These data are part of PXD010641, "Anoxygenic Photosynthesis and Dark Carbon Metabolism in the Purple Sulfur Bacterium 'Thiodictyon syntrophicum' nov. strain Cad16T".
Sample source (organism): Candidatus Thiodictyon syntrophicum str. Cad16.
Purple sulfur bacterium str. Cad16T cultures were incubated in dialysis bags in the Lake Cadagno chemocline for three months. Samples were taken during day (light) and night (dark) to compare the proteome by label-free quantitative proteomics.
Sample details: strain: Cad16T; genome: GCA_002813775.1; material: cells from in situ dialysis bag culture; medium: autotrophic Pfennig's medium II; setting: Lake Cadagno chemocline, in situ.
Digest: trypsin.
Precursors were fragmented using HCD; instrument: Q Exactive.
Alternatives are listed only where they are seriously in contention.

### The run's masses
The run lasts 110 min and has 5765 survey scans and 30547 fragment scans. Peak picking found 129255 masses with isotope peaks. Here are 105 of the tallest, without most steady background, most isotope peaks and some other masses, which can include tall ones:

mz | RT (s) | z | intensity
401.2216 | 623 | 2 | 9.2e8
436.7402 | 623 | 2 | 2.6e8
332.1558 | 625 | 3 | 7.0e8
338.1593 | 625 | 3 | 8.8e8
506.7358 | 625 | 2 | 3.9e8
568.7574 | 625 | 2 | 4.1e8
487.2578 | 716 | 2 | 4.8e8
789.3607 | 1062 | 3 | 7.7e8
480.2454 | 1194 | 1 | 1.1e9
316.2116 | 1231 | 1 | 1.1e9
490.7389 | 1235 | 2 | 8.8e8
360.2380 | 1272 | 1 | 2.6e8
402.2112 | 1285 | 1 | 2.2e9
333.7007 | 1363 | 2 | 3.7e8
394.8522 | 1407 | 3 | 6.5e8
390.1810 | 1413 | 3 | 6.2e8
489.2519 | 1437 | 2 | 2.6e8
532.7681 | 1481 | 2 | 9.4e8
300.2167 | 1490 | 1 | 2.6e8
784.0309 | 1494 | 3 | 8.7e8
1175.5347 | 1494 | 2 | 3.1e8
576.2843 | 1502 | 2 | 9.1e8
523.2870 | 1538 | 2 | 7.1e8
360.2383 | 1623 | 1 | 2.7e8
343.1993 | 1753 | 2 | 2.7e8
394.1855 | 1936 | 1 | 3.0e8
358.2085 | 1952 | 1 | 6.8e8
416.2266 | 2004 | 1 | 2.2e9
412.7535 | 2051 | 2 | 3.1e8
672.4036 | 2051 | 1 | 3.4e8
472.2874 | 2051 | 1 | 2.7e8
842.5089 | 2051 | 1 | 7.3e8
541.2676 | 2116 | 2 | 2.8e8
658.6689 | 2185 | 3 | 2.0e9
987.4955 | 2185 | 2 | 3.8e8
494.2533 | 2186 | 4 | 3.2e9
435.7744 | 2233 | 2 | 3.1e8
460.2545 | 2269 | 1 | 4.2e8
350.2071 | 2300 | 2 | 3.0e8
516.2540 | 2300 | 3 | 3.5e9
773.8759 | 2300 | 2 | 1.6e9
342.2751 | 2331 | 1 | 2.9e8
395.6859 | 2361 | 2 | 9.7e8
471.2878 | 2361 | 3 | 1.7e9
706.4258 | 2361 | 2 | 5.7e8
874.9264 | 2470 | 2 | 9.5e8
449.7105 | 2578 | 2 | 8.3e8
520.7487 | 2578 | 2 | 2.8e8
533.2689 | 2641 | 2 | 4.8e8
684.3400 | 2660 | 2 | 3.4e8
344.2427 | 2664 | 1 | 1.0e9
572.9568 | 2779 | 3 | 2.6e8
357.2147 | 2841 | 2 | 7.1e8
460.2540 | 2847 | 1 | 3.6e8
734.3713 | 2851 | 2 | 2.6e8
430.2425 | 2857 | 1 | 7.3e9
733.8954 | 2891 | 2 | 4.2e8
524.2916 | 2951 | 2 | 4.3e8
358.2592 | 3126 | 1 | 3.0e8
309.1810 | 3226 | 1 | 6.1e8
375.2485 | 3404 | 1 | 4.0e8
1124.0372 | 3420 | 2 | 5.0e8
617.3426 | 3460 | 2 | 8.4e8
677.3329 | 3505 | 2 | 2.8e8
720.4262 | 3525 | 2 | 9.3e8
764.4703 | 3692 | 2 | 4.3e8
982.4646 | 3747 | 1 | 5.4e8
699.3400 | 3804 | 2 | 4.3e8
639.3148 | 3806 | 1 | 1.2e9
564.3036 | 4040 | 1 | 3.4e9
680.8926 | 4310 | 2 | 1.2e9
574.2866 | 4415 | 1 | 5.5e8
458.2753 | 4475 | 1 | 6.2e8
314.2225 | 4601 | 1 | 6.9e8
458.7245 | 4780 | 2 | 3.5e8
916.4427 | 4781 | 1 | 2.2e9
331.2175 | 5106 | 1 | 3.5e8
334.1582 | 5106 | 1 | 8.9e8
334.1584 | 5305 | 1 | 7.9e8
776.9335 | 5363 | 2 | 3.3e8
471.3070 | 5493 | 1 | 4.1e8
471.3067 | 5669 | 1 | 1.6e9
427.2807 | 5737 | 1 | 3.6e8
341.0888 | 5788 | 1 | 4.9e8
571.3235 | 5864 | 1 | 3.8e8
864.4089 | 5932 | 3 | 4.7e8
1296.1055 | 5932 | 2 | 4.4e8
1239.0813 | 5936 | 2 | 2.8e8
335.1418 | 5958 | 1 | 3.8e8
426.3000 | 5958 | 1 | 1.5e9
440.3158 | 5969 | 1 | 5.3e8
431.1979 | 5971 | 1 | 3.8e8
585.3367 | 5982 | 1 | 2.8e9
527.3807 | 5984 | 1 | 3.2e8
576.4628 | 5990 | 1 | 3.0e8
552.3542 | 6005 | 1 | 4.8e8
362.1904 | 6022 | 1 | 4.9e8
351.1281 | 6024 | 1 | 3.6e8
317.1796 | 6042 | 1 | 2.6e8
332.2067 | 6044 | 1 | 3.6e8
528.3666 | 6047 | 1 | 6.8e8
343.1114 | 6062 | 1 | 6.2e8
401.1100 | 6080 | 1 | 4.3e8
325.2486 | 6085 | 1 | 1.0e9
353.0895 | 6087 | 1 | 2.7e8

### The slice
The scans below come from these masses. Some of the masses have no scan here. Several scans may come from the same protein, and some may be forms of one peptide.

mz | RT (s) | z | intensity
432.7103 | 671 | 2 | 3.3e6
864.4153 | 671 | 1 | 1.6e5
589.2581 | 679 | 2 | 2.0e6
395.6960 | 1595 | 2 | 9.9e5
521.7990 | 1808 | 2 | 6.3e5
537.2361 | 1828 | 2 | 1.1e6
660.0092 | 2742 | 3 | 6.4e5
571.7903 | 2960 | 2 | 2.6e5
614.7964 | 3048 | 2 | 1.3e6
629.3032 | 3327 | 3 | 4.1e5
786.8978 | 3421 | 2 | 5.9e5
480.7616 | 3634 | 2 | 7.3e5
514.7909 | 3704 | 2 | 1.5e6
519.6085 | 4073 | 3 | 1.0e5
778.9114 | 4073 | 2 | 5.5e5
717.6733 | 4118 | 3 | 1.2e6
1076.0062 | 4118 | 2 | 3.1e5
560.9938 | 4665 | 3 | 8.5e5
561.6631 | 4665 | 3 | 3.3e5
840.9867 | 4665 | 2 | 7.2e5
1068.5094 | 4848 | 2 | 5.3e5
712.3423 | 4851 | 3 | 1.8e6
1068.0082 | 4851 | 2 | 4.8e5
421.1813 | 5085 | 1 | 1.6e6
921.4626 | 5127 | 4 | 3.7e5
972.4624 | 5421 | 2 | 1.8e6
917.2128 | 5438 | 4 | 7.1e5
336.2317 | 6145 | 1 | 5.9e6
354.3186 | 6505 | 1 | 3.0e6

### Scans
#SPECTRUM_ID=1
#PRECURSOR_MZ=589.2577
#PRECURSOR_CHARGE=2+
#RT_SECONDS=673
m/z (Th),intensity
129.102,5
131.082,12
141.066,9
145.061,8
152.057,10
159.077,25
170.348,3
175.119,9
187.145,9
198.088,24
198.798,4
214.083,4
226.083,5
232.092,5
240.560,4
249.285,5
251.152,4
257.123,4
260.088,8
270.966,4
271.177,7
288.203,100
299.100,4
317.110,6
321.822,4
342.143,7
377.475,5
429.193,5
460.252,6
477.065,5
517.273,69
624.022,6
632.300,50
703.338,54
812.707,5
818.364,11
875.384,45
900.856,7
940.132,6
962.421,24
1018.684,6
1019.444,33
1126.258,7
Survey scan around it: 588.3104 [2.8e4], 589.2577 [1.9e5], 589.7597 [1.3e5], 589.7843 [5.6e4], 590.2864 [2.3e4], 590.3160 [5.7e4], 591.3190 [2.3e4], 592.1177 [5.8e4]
Best candidate: ASGSGDADGGDLR
Probability: 99%
Marked peaks:
175.119  y1
288.203  y2
460.252  y4
517.273  y5
632.300  y6
703.338  y7
818.364  y8
875.384  y9
962.421  y10
1019.444  y11
159.077  b2
271.177  y2-NH3
429.193  y9-H2O^2+
141.066  b2-H2O
198.088  b3-H2O
342.143  b5-H2O
131.082  a2
145.061  int. SG
214.083  int. SGS-H2O
232.092  int. SGS
260.088  int. SGD
317.110  int. GSGD

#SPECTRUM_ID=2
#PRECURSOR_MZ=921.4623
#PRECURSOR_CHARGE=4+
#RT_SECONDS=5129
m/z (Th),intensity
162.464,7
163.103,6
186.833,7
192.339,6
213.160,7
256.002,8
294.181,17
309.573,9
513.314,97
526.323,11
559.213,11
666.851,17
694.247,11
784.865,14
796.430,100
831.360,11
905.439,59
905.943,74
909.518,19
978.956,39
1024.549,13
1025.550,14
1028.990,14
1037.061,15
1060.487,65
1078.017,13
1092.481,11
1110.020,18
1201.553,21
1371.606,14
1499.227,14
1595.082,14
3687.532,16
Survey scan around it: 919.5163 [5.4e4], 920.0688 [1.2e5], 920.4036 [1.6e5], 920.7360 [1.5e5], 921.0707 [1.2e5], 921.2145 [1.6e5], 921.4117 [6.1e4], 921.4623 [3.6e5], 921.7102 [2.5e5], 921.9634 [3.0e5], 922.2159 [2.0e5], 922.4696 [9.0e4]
Best candidate: TTPHLFVIDPAGTLVYM(ox)GAIDDRPSSDPADIPGAR with an M+1 precursor
Probability: 90%
Marked peaks:
513.314  y5
784.865  y15^2+
905.439  y18^2+
978.956  y19^2+
1060.487  y20^2+
1110.020  y21^2+
796.430  b7
909.518  b8
1024.549  b9
1078.017  y21-CH4SO^2+
666.851  b13-H2O^2+
213.160  int. VI
905.943  y18^2+ isotope
1025.550  b9 isotope

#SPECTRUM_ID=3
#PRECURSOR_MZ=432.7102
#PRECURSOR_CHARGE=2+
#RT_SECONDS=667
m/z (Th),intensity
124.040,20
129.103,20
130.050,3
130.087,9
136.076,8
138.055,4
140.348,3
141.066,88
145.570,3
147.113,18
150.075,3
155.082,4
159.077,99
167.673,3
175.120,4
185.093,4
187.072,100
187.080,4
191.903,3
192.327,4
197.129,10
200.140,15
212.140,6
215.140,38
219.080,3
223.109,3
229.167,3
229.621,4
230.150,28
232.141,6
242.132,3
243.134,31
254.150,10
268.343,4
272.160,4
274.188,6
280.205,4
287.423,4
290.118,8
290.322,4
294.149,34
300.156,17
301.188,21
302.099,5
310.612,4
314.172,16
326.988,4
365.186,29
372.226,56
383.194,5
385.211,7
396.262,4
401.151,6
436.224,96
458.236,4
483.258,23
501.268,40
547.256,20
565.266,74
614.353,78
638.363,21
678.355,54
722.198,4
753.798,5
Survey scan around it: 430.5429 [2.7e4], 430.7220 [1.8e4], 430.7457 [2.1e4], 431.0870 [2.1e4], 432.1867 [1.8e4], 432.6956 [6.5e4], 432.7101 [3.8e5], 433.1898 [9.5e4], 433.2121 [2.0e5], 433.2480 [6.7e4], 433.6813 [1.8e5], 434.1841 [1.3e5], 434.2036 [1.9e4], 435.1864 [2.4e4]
Best candidate: GELEAAM(ox)K
Probability: 99%
Marked peaks:
147.113  y1
294.149  y2
365.186  y3
436.224  y4
565.266  y5
678.355  y6
187.072  b2
300.156  b3
129.103  y1-H2O
130.087  y1-NH3
230.150  y2-CH4SO
301.188  y3-CH4SO
372.226  y4-CH4SO
501.268  y5-CH4SO
547.256  y5-H2O
614.353  y6-CH4SO
159.077  a2
272.160  a3
215.140  int. EL-CO
219.080  int. AM(ox)
243.134  int. EL
290.118  int. AAM(ox)
314.172  int. LEA
385.211  int. LEAA

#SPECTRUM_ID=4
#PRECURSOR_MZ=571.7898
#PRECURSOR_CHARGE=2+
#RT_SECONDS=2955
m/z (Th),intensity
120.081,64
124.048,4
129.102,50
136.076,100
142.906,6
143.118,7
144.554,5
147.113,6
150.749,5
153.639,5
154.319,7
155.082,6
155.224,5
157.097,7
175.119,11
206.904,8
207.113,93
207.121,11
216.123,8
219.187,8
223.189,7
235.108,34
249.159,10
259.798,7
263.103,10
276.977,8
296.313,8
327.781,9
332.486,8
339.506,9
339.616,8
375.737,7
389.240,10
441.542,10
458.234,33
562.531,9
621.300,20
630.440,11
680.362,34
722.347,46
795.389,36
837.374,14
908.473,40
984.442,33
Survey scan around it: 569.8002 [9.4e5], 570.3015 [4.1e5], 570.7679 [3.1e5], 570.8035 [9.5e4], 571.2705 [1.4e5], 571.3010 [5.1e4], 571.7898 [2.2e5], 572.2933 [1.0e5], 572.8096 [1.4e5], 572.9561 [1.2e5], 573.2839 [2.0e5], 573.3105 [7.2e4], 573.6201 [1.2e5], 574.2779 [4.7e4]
Best candidate: AYLDYQLEK
Probability: 90%
Marked peaks:
147.113  y1
389.240  y3
680.362  y5
795.389  y6
908.473  y7
235.108  b2
129.102  y1-H2O
207.113  a2
136.076  immonium Y

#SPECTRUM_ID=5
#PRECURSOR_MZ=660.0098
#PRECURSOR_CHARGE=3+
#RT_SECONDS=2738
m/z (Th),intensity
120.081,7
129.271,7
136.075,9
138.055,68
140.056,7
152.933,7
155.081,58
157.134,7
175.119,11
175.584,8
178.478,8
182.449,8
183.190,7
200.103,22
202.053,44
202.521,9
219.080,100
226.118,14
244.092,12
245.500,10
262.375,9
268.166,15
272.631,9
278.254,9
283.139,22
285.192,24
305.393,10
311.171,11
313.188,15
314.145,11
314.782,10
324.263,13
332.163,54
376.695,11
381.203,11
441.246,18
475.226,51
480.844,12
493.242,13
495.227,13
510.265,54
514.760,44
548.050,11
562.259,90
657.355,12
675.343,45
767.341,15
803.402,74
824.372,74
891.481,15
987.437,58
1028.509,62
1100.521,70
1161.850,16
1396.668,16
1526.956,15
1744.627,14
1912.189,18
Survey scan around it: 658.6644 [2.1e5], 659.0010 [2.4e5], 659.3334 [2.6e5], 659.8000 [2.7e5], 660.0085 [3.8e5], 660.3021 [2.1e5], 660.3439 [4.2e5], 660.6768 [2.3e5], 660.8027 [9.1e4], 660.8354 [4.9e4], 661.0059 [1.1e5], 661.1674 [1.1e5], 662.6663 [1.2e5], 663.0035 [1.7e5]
Best candidate: AGAIQPVGGAQPGAGALSGGGER
Probability: 90%
Marked peaks:
175.119  y1
475.226  y5
562.259  y6
675.343  y7
803.402  y9
1028.509  y12
514.760  y12^2+
200.103  b3
313.188  b4
441.246  b5
272.631  y6-H2O^2+
285.192  a4
226.118  int. PGA
244.092  int. GGE
283.139  int. QPG
311.171  int. PVGG
314.145  int. GGAQ
510.265  int. PVGGAQ

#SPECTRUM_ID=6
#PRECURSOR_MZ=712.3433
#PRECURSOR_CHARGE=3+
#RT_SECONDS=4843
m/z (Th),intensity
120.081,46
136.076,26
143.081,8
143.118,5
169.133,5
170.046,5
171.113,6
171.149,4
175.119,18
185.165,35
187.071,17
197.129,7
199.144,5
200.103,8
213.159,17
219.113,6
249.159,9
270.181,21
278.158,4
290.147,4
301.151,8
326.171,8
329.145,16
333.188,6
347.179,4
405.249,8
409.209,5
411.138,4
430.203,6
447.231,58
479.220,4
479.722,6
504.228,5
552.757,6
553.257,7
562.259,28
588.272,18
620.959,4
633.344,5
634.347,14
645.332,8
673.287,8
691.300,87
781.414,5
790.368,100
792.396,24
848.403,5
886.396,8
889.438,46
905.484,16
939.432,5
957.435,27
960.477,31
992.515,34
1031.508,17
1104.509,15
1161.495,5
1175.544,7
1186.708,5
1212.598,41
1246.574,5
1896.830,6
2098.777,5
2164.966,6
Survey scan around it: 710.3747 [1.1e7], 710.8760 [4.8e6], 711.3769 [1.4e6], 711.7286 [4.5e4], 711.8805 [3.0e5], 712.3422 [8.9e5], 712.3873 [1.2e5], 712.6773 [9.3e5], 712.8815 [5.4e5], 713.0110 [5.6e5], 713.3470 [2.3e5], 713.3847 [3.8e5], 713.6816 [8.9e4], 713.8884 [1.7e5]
Best candidate: AAGEPVETMAFAAVVEDNGTR
Probability: 99%
Marked peaks:
175.119  y1
333.188  y3
447.231  y4
562.259  y5
691.300  y6
790.368  y7
889.438  y8
960.477  y9
1031.508  y10
143.081  b2
200.103  b3
329.145  b4
886.396  b9
957.435  b10
1104.509  b11
1175.544  b12
1246.574  b13
430.203  y4-NH3
673.287  y6-H2O
939.432  b10-H2O
301.151  a4
143.118  int. AV-CO
169.133  int. PV-CO
171.113  int. AV
171.149  int. VV-CO
187.071  int. GE
197.129  int. PV
199.144  int. VV
219.113  int. AF
326.171  int. EPV
120.081  immonium F
Looks chimeric with: VLGYSLFNLQDR (2+, m/z 712.88): b2 213.159, b3 270.181, y2 290.147, y5 645.332, y6 792.396, y7 905.484, y8 992.515, y10 1212.598

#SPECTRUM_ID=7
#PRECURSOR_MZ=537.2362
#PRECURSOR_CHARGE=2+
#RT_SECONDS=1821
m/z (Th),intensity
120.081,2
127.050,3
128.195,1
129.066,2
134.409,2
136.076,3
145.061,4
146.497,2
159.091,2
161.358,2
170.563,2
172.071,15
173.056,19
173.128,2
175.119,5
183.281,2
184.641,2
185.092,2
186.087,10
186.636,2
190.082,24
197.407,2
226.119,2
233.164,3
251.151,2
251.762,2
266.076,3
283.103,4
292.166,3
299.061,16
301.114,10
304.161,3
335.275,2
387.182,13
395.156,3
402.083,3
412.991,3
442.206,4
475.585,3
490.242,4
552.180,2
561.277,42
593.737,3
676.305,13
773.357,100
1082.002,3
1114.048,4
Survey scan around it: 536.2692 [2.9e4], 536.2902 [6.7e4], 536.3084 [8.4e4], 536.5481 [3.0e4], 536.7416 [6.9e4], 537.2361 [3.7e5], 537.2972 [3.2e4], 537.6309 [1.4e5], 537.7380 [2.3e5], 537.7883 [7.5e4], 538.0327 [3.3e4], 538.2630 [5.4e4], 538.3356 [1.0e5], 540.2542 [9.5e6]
Best candidate: DGQPDAWER
Probability: 99%
Marked peaks:
175.119  y1
304.161  y2
490.242  y3
561.277  y4
676.305  y5
773.357  y6
387.182  y6^2+
173.056  b2
301.114  b3
442.206  y7-H2O^2+
283.103  b3-H2O
145.061  a2
186.087  int. GQ
226.119  int. QP
159.091  immonium W

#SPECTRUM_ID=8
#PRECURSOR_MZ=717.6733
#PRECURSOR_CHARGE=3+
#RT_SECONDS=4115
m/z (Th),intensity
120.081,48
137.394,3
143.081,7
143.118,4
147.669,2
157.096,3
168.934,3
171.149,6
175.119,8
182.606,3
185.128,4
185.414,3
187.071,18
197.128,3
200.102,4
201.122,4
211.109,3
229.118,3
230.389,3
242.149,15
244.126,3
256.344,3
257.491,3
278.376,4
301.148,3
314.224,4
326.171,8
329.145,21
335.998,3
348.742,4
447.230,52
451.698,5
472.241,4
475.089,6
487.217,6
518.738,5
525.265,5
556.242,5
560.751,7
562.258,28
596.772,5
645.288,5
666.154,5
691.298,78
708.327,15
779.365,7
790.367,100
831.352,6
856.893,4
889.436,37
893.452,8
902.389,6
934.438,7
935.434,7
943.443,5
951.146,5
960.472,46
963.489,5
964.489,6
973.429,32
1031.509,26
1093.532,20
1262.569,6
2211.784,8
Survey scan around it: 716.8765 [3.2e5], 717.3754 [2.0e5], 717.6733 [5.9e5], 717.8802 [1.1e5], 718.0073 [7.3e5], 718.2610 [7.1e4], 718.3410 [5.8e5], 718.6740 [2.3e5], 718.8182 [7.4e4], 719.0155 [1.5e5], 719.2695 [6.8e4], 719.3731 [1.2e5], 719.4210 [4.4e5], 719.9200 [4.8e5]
Compared with scan 6, this peptide measures about 15.99 Da heavier. Recurring here: that scan's y1, y4, y5, y6, y7, y8, y9 and y10. Shifted by that mass: that scan's b9 to 902.389, b10 to 973.429, b13 to 1262.569.
Best candidate: AAGEPVETM(ox)AFAAVVEDNGTR
Probability: 99%
Marked peaks:
175.119  y1
447.230  y4
562.258  y5
691.298  y6
790.367  y7
889.436  y8
960.472  y9
1031.509  y10
143.081  b2
200.102  b3
329.145  b4
525.265  b6
902.389  b9
973.429  b10
1262.569  b13
943.443  y9-NH3
301.148  a4
187.071  int. GE
197.128  int. PV
201.122  int. VE-CO
211.109  int. VE-H2O
229.118  int. VE
326.171  int. EPV
645.288  int. PVETM(ox)A
120.081  immonium F
Looks chimeric with: LAGVEAIAAEGFER (2+, m/z 716.88): b2 185.128, b3 242.149, y6 708.327, y7 779.365, y9 963.489

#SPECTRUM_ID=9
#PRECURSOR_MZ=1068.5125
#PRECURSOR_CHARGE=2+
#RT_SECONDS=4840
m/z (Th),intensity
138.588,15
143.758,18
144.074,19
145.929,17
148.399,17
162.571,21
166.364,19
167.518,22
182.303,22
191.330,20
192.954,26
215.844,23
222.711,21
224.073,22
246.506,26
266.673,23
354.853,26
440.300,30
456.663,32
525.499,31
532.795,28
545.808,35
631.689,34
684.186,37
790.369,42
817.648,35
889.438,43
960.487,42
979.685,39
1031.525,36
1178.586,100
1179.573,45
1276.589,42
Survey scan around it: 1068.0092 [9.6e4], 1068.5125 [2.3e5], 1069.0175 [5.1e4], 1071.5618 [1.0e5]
Best candidate: AAGEPVETMAFAAVVEDNGTR with an M+1 precursor
Probability: 90%
Marked peaks:
790.369  y7
889.438  y8
960.487  y9
1031.525  y10
1178.586  y11

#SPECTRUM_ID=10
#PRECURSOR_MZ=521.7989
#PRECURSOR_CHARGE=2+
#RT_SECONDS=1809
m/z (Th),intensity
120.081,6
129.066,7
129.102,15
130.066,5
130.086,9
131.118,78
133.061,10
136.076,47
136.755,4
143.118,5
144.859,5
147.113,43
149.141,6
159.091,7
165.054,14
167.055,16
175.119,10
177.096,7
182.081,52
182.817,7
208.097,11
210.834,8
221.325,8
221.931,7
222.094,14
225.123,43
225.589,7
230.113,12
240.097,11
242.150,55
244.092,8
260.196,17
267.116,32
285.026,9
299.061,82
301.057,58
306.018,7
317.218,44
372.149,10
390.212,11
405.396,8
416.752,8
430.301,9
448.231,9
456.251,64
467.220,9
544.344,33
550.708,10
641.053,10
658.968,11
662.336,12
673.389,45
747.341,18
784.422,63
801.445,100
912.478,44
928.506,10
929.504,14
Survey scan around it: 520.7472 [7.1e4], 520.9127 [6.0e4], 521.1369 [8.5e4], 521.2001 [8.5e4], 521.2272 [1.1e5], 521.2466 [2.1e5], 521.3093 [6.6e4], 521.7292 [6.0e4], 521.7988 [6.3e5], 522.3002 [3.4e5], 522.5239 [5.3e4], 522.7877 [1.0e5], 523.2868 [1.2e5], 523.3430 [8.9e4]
Best candidate: LQQENIGLK
Probability: 99%
Marked peaks:
147.113  y1
260.196  y2
317.218  y3
430.301  y4
544.344  y5
673.389  y6
801.445  y7
929.504  y8
242.150  b2
129.102  y1-H2O
130.086  y1-NH3
784.422  y7-NH3
912.478  y8-NH3
456.251  y8-H2O^2+
225.123  b2-NH3
244.092  int. EN
372.149  int. QEN

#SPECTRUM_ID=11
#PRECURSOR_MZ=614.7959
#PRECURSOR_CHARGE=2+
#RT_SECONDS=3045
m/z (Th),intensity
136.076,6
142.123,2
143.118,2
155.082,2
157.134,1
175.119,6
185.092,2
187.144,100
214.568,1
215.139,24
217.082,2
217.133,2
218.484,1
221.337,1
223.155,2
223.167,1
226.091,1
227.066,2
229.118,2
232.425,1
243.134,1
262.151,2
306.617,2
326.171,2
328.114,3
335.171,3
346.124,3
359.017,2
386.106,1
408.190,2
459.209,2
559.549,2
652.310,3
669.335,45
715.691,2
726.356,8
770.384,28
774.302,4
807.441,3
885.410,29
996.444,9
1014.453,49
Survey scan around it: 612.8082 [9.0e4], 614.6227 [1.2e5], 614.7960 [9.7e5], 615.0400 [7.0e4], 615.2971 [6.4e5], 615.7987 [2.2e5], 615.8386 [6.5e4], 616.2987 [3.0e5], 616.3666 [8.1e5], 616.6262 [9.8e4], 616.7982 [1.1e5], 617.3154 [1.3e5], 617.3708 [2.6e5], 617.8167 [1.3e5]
Best candidate: TLEDTPFYSR
Probability: 99%
Marked peaks:
175.119  y1
262.151  y2
669.335  y5
335.171  y5^2+
770.384  y6
885.410  y7
1014.453  y8
215.139  b2
459.209  b4
408.190  y3-NH3
652.310  y5-NH3
996.444  y8-H2O
326.171  b3-H2O
187.144  a2
217.082  int. DT
243.134  int. LE
328.114  int. EDT-H2O
346.124  int. EDT
136.076  immonium Y

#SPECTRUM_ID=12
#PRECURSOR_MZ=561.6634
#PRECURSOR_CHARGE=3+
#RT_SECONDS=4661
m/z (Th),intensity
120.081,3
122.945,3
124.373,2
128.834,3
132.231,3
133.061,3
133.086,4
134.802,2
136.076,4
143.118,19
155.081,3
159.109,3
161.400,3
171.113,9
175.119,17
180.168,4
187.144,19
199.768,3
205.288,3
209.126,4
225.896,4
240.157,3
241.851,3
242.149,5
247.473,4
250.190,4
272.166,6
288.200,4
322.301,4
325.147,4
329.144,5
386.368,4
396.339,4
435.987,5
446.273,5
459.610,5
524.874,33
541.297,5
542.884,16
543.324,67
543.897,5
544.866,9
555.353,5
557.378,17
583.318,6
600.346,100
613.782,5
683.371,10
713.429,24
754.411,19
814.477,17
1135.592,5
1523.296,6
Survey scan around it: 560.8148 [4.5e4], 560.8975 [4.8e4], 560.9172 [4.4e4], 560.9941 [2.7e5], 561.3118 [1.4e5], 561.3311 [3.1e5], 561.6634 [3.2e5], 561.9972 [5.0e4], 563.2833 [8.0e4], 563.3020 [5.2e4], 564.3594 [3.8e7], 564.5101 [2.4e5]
Best candidate: AVIQEAAALTIGPSALR with an M+2 precursor
Probability: 99%
Marked peaks:
175.119  y1
288.200  y2
446.273  y4
543.324  y5
272.166  y5^2+
600.346  y6
713.429  y7
814.477  y8
171.113  b2
541.297  b5
683.371  b7
754.411  b8
583.318  y6-NH3
143.118  a2
155.081  int. GP
242.149  int. IQ
329.144  int. QEA

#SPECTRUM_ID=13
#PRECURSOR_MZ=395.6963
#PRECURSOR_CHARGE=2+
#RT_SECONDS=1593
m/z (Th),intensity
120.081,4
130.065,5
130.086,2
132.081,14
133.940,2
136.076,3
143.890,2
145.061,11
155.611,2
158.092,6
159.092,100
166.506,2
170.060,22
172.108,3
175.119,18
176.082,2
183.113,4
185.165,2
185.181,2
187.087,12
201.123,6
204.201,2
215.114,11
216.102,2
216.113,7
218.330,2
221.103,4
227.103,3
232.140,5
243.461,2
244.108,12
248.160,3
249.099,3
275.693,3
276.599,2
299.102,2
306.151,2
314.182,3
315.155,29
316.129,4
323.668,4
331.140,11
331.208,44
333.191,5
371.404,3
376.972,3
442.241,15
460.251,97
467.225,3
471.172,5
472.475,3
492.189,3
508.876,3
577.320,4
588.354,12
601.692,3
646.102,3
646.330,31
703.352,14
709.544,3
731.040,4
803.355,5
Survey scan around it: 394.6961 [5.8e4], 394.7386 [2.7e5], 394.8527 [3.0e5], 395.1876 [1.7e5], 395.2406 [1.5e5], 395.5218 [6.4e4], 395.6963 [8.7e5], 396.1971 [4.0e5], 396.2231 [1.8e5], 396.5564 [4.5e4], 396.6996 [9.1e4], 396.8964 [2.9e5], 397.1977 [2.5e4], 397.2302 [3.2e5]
Best candidate: SGWEVGR
Probability: 99%
Marked peaks:
175.119  y1
232.140  y2
331.208  y3
460.251  y4
646.330  y5
323.668  y5^2+
703.352  y6
145.061  b2
331.140  b3
158.092  y1-NH3
215.114  y2-NH3
314.182  y3-NH3
442.241  y4-H2O
315.155  y5-NH3^2+
216.113  int. GW-CO
244.108  int. GW
316.129  int. WE
159.092  immonium W

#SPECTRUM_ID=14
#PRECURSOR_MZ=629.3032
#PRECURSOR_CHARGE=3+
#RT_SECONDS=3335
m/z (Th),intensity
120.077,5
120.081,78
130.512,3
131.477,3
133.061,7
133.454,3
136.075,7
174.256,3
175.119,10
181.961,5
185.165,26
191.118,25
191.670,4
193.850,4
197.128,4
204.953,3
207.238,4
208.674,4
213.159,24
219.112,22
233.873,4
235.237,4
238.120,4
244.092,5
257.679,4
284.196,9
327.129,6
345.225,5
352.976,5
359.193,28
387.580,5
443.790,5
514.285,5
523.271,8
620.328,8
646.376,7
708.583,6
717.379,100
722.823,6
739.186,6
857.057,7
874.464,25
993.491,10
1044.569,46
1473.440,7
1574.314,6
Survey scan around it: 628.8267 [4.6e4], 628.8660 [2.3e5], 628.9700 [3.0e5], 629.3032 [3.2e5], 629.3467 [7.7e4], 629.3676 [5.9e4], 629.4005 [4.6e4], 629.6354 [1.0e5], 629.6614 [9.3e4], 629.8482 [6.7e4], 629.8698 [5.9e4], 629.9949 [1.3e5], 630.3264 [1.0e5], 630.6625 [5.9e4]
Best candidate: FAADGTLSEFEPPPNHR with an M+1 precursor
Probability: 90%
Marked peaks:
175.119  y1
523.271  y4
620.328  y5
717.379  y6
359.193  y6^2+
993.491  y8
219.112  b2
191.118  a2
244.092  int. ADG
120.081  immonium F

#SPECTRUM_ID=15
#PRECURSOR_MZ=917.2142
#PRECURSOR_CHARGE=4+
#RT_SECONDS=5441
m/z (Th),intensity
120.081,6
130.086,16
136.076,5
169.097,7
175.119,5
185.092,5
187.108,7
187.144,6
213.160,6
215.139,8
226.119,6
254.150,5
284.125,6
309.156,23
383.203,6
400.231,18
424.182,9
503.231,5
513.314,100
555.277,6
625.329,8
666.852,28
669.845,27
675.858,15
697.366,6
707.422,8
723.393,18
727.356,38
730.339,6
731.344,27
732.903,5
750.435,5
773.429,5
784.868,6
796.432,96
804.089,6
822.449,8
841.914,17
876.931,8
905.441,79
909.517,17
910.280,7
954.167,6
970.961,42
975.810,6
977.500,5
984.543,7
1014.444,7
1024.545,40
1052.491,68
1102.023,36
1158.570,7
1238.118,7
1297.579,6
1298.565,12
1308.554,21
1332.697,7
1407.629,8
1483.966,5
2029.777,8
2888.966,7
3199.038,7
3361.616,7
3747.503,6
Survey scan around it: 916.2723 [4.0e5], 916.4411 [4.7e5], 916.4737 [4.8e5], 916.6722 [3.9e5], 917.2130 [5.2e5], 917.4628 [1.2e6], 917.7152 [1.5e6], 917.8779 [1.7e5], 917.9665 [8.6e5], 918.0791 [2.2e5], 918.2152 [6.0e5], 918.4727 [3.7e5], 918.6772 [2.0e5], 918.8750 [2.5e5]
Best candidate: TTPHLFVIDPAGTLVYMGAIDDRPSSDPADIPGAR
Probability: 99%
Marked peaks:
175.119  y1
400.231  y4
513.314  y5
669.845  y13^2+
727.356  y14^2+
784.868  y15^2+
876.931  y17^2+
905.441  y18^2+
970.961  y19^2+
1052.491  y20^2+
1102.023  y21^2+
1158.570  y22^2+
697.366  b6
796.432  b7
909.517  b8
1024.545  b9
625.329  b12^2+
675.858  b13^2+
383.203  y4-NH3
185.092  b2-H2O
1332.697  b13-H2O
666.852  b13-H2O^2+
723.393  b14-H2O^2+
169.097  int. PA
187.144  int. TL-CO
213.160  int. VI
215.139  int. TL
226.119  int. PAG
284.125  int. DPA
707.422  int. PHLFVI
120.081  immonium F
136.076  immonium Y

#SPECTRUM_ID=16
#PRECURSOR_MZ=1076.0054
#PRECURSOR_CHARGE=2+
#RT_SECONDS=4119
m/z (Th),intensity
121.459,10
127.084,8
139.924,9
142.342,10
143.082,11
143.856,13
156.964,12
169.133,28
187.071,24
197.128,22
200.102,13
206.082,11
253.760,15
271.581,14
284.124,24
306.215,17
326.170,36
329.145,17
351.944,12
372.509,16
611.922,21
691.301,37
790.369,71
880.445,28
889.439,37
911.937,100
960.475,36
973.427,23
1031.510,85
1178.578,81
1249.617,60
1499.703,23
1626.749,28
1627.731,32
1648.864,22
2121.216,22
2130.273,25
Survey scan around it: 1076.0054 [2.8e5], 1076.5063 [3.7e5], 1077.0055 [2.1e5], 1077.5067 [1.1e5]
The same neutral mass as scan 8, in a different charge state and at about the same time. Recurring here: scan 8's b3, b4, b10, y6, y7, y8, y9 and y10.
Best candidate: AAGEPVETM(ox)AFAAVVEDNGTR
Probability: 99%
Marked peaks:
691.301  y6
790.369  y7
889.439  y8
960.475  y9
1031.510  y10
1178.578  y11
1249.617  y12
1626.749  y15
911.937  y17^2+
143.082  b2
200.102  b3
329.145  b4
973.427  b10
169.133  int. PV-CO
187.071  int. GE
197.128  int. PV
284.124  int. GEP
326.170  int. EPV

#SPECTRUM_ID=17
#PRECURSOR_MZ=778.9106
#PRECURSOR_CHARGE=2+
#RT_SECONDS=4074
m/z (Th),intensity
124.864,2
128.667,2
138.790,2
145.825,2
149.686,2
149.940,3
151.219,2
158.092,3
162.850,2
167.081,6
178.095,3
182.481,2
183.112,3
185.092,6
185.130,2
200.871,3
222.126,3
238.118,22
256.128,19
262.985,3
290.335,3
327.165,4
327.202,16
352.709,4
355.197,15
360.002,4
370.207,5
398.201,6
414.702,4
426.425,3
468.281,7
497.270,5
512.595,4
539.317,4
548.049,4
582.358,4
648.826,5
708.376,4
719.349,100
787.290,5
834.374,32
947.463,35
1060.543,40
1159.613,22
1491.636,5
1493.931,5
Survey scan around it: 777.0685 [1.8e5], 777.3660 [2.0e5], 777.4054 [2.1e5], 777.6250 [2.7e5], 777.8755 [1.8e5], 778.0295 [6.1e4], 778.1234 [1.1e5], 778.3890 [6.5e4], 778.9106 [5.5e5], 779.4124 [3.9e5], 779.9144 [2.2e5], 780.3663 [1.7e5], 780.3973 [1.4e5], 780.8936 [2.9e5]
Best candidate: AAPSAVLLDPTGTMGR
Probability: 90%
Marked peaks:
719.349  y7
834.374  y8
947.463  y9
1060.543  y10
1159.613  y11
327.165  b4
398.201  b5
497.270  b6
158.092  y1-NH3
222.126  b3-H2O
370.207  a5
167.081  int. PS-H2O
185.092  int. PS
238.118  int. APS-H2O
256.128  int. APS
355.197  int. PSAV
468.281  int. PSAVL

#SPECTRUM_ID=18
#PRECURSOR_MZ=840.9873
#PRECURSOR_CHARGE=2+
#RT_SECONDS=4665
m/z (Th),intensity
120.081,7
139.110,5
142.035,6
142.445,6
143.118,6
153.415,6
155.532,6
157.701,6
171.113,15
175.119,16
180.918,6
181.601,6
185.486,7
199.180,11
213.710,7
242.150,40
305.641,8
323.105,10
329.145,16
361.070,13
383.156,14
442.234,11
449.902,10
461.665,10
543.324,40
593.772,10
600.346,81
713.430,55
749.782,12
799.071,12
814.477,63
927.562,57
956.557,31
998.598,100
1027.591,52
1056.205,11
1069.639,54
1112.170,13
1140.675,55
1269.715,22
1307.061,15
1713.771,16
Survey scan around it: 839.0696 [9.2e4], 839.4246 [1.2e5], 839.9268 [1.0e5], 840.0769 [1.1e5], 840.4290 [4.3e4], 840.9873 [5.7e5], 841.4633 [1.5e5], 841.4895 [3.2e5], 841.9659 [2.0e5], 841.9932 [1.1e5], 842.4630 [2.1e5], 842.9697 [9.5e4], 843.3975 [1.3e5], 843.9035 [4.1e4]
Best candidate: AVIQEAAALTIGPSALR
Probability: 99%
Marked peaks:
175.119  y1
543.324  y5
600.346  y6
713.430  y7
814.477  y8
927.562  y9
998.598  y10
1069.639  y11
1140.675  y12
1269.715  y13
171.113  b2
143.118  a2
242.150  int. IQ
329.145  int. QEA

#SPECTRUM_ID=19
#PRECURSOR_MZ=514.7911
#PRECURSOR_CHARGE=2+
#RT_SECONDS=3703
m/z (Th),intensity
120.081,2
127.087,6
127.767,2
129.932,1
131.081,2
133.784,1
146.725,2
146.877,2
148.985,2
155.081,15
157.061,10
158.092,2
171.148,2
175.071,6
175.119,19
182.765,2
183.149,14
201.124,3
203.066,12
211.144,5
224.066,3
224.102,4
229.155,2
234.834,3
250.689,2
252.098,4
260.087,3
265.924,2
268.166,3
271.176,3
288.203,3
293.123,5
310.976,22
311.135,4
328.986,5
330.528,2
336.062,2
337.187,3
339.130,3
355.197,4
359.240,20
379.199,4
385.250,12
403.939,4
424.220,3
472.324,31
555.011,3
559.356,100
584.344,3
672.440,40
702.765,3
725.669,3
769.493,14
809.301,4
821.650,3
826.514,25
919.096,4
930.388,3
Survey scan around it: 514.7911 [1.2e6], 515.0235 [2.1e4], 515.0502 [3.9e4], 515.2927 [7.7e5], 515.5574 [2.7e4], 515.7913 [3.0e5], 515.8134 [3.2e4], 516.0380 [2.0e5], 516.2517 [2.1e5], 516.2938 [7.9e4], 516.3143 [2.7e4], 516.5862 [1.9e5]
Best candidate: SDGPLSLALR
Probability: 99%
Marked peaks:
175.119  y1
288.203  y2
359.240  y3
472.324  y4
559.356  y5
672.440  y6
769.493  y7
385.250  y7^2+
826.514  y8
203.066  b2
260.087  b3
158.092  y1-NH3
271.176  y2-NH3
339.130  b4-H2O
175.071  a2
127.087  int. GP-CO
155.081  int. GP
183.149  int. PL-CO
201.124  int. LS
211.144  int. PL
268.166  int. GPL
355.197  int. GPLS

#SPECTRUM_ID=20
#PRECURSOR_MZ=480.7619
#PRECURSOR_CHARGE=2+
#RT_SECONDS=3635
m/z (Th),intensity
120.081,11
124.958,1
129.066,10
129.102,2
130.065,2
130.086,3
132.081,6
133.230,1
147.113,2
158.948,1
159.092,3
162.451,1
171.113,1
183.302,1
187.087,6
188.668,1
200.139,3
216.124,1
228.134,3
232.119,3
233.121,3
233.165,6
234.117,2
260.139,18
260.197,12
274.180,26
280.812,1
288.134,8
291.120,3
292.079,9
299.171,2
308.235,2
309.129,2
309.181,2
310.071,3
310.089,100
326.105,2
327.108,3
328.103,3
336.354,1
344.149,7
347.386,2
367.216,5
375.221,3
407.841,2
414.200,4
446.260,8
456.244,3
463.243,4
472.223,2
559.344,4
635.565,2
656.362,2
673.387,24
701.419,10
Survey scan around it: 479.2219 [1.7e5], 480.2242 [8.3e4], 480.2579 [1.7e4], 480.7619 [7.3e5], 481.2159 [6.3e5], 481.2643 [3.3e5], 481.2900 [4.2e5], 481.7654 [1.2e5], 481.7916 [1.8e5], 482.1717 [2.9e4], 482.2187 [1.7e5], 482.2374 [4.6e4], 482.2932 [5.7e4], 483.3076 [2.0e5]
Best candidate: TWNLADLK
Probability: 99%
Marked peaks:
147.113  y1
260.197  y2
375.221  y3
446.260  y4
559.344  y5
673.387  y6
288.134  b2
129.102  y1-H2O
130.086  y1-NH3
656.362  y6-NH3
260.139  a2
299.171  int. NLA
414.200  int. NLAD
159.092  immonium W

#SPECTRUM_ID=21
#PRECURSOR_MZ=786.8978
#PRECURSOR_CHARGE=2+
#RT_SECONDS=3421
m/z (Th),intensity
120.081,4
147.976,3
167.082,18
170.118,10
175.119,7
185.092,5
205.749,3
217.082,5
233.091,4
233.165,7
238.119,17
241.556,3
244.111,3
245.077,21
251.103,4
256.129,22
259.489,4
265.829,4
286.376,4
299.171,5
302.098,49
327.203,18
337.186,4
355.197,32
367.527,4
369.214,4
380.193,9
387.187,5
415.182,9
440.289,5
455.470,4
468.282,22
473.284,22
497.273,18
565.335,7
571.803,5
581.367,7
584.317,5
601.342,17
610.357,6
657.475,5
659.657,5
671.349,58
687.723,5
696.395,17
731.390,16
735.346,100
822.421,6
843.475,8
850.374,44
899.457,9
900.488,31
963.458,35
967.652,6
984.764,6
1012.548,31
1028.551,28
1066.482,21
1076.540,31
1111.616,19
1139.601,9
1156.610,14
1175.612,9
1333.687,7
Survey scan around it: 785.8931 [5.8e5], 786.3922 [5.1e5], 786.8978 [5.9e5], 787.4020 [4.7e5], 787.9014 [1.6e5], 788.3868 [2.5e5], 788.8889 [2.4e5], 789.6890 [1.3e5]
Compared with scan 17, this peptide measures about 15.97 Da heavier. Recurring here: that scan's b6. Moved by the same mass: scan 17's y9 to 963.458, y10 to 1076.540, y11 to 1175.612.
Best candidate: AAPSAVLLDPTGTM(ox)GR
Probability: 90%
Marked peaks:
175.119  y1
735.346  y7
850.374  y8
963.458  y9
1076.540  y10
1175.612  y11
1333.687  y13
497.273  b6
610.357  b7
671.349  y7-CH4SO
899.457  y9-CH4SO
1012.548  y10-CH4SO
1111.616  y11-CH4SO
380.193  b5-H2O
238.119  int. APS-H2O
256.129  int. APS
355.197  int. PSAV
468.282  int. PSAVL
581.367  int. PSAVLL

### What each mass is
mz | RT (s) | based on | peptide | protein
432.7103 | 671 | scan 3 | GELEAAM(ox)K | Glutamate synthase (A0A2K8U3L2)
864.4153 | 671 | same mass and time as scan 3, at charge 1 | GELEAAM(ox)K | Glutamate synthase (A0A2K8U3L2)
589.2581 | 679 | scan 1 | ASGSGDADGGDLR | crtC
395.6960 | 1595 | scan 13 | SGWEVGR | Glutamate synthase (A0A2K8U3L2)
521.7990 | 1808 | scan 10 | LQQENIGLK | Transcriptional regulator (A0A2K8UC18)
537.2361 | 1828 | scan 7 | DGQPDAWER | Glutamate synthase (A0A2K8U3L2)
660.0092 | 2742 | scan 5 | AGAIQPVGGAQPGAGALSGGGER | crtC
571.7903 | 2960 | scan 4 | AYLDYQLEK | Transcriptional regulator (A0A2K8UC18)
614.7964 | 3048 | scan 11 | TLEDTPFYSR | crtC
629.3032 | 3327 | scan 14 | FAADGTLSEFEPPPNHR with an M+1 precursor | crtC
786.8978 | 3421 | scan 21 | AAPSAVLLDPTGTM(ox)GR | Thioredoxin family protein (A0A2K8UHF9)
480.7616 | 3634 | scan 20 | TWNLADLK | Thioredoxin family protein (A0A2K8UHF9)
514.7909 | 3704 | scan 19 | SDGPLSLALR | crtC
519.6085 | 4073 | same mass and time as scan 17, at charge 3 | AAPSAVLLDPTGTMGR | Thioredoxin family protein (A0A2K8UHF9)
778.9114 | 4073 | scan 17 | AAPSAVLLDPTGTMGR | Thioredoxin family protein (A0A2K8UHF9)
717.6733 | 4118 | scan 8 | AAGEPVETM(ox)AFAAVVEDNGTR | Glutamate synthase (A0A2K8U3L2)
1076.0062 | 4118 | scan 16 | AAGEPVETM(ox)AFAAVVEDNGTR | Glutamate synthase (A0A2K8U3L2)
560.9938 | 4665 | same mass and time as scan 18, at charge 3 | AVIQEAAALTIGPSALR | crtC
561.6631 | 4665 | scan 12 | AVIQEAAALTIGPSALR with an M+2 precursor | crtC
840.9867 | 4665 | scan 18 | AVIQEAAALTIGPSALR | crtC
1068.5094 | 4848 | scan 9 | AAGEPVETMAFAAVVEDNGTR with an M+1 precursor | Glutamate synthase (A0A2K8U3L2)
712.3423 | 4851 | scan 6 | AAGEPVETMAFAAVVEDNGTR | Glutamate synthase (A0A2K8U3L2)
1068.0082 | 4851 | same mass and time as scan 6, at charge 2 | AAGEPVETMAFAAVVEDNGTR | Glutamate synthase (A0A2K8U3L2)
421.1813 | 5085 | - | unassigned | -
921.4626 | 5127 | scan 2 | TTPHLFVIDPAGTLVYM(ox)GAIDDRPSSDPADIPGAR with an M+1 precursor | Thioredoxin family protein (A0A2K8UHF9)
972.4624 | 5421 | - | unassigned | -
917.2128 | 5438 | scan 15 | TTPHLFVIDPAGTLVYMGAIDDRPSSDPADIPGAR | Thioredoxin family protein (A0A2K8UHF9)
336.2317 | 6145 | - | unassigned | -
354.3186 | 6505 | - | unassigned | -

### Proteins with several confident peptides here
- Scans 1, 5, 11, 12, 14, 18 and 19: 6 peptides of CrtC (crtC, G5CKL3, Candidatus Thiodictyon). These scans cover residues 51-86, 175-191, 302-328 and 354-363 of its 403 residues.
- Scans 2, 15, 17, 20 and 21: 3 peptides of Thioredoxin family protein (THSYN_29225, A0A2K8UHF9, Candidatus Thiodictyon). These scans cover residues 56-63, 130-145 and 151-185 of its 215 residues.
- Scans 3, 6, 7, 8, 9, 13 and 16: 4 peptides of Glutamate synthase (THSYN_03800, A0A2K8U3L2, Candidatus Thiodictyon). These scans cover residues 54-61, 87-93, 103-111 and 122-142 of its 200 residues.
- Scans 4 and 10: 2 peptides of Transcriptional regulator (THSYN_20480, A0A2K8UC18, Candidatus Thiodictyon). These scans cover residues 125-133 and 413-421 of its 455 residues.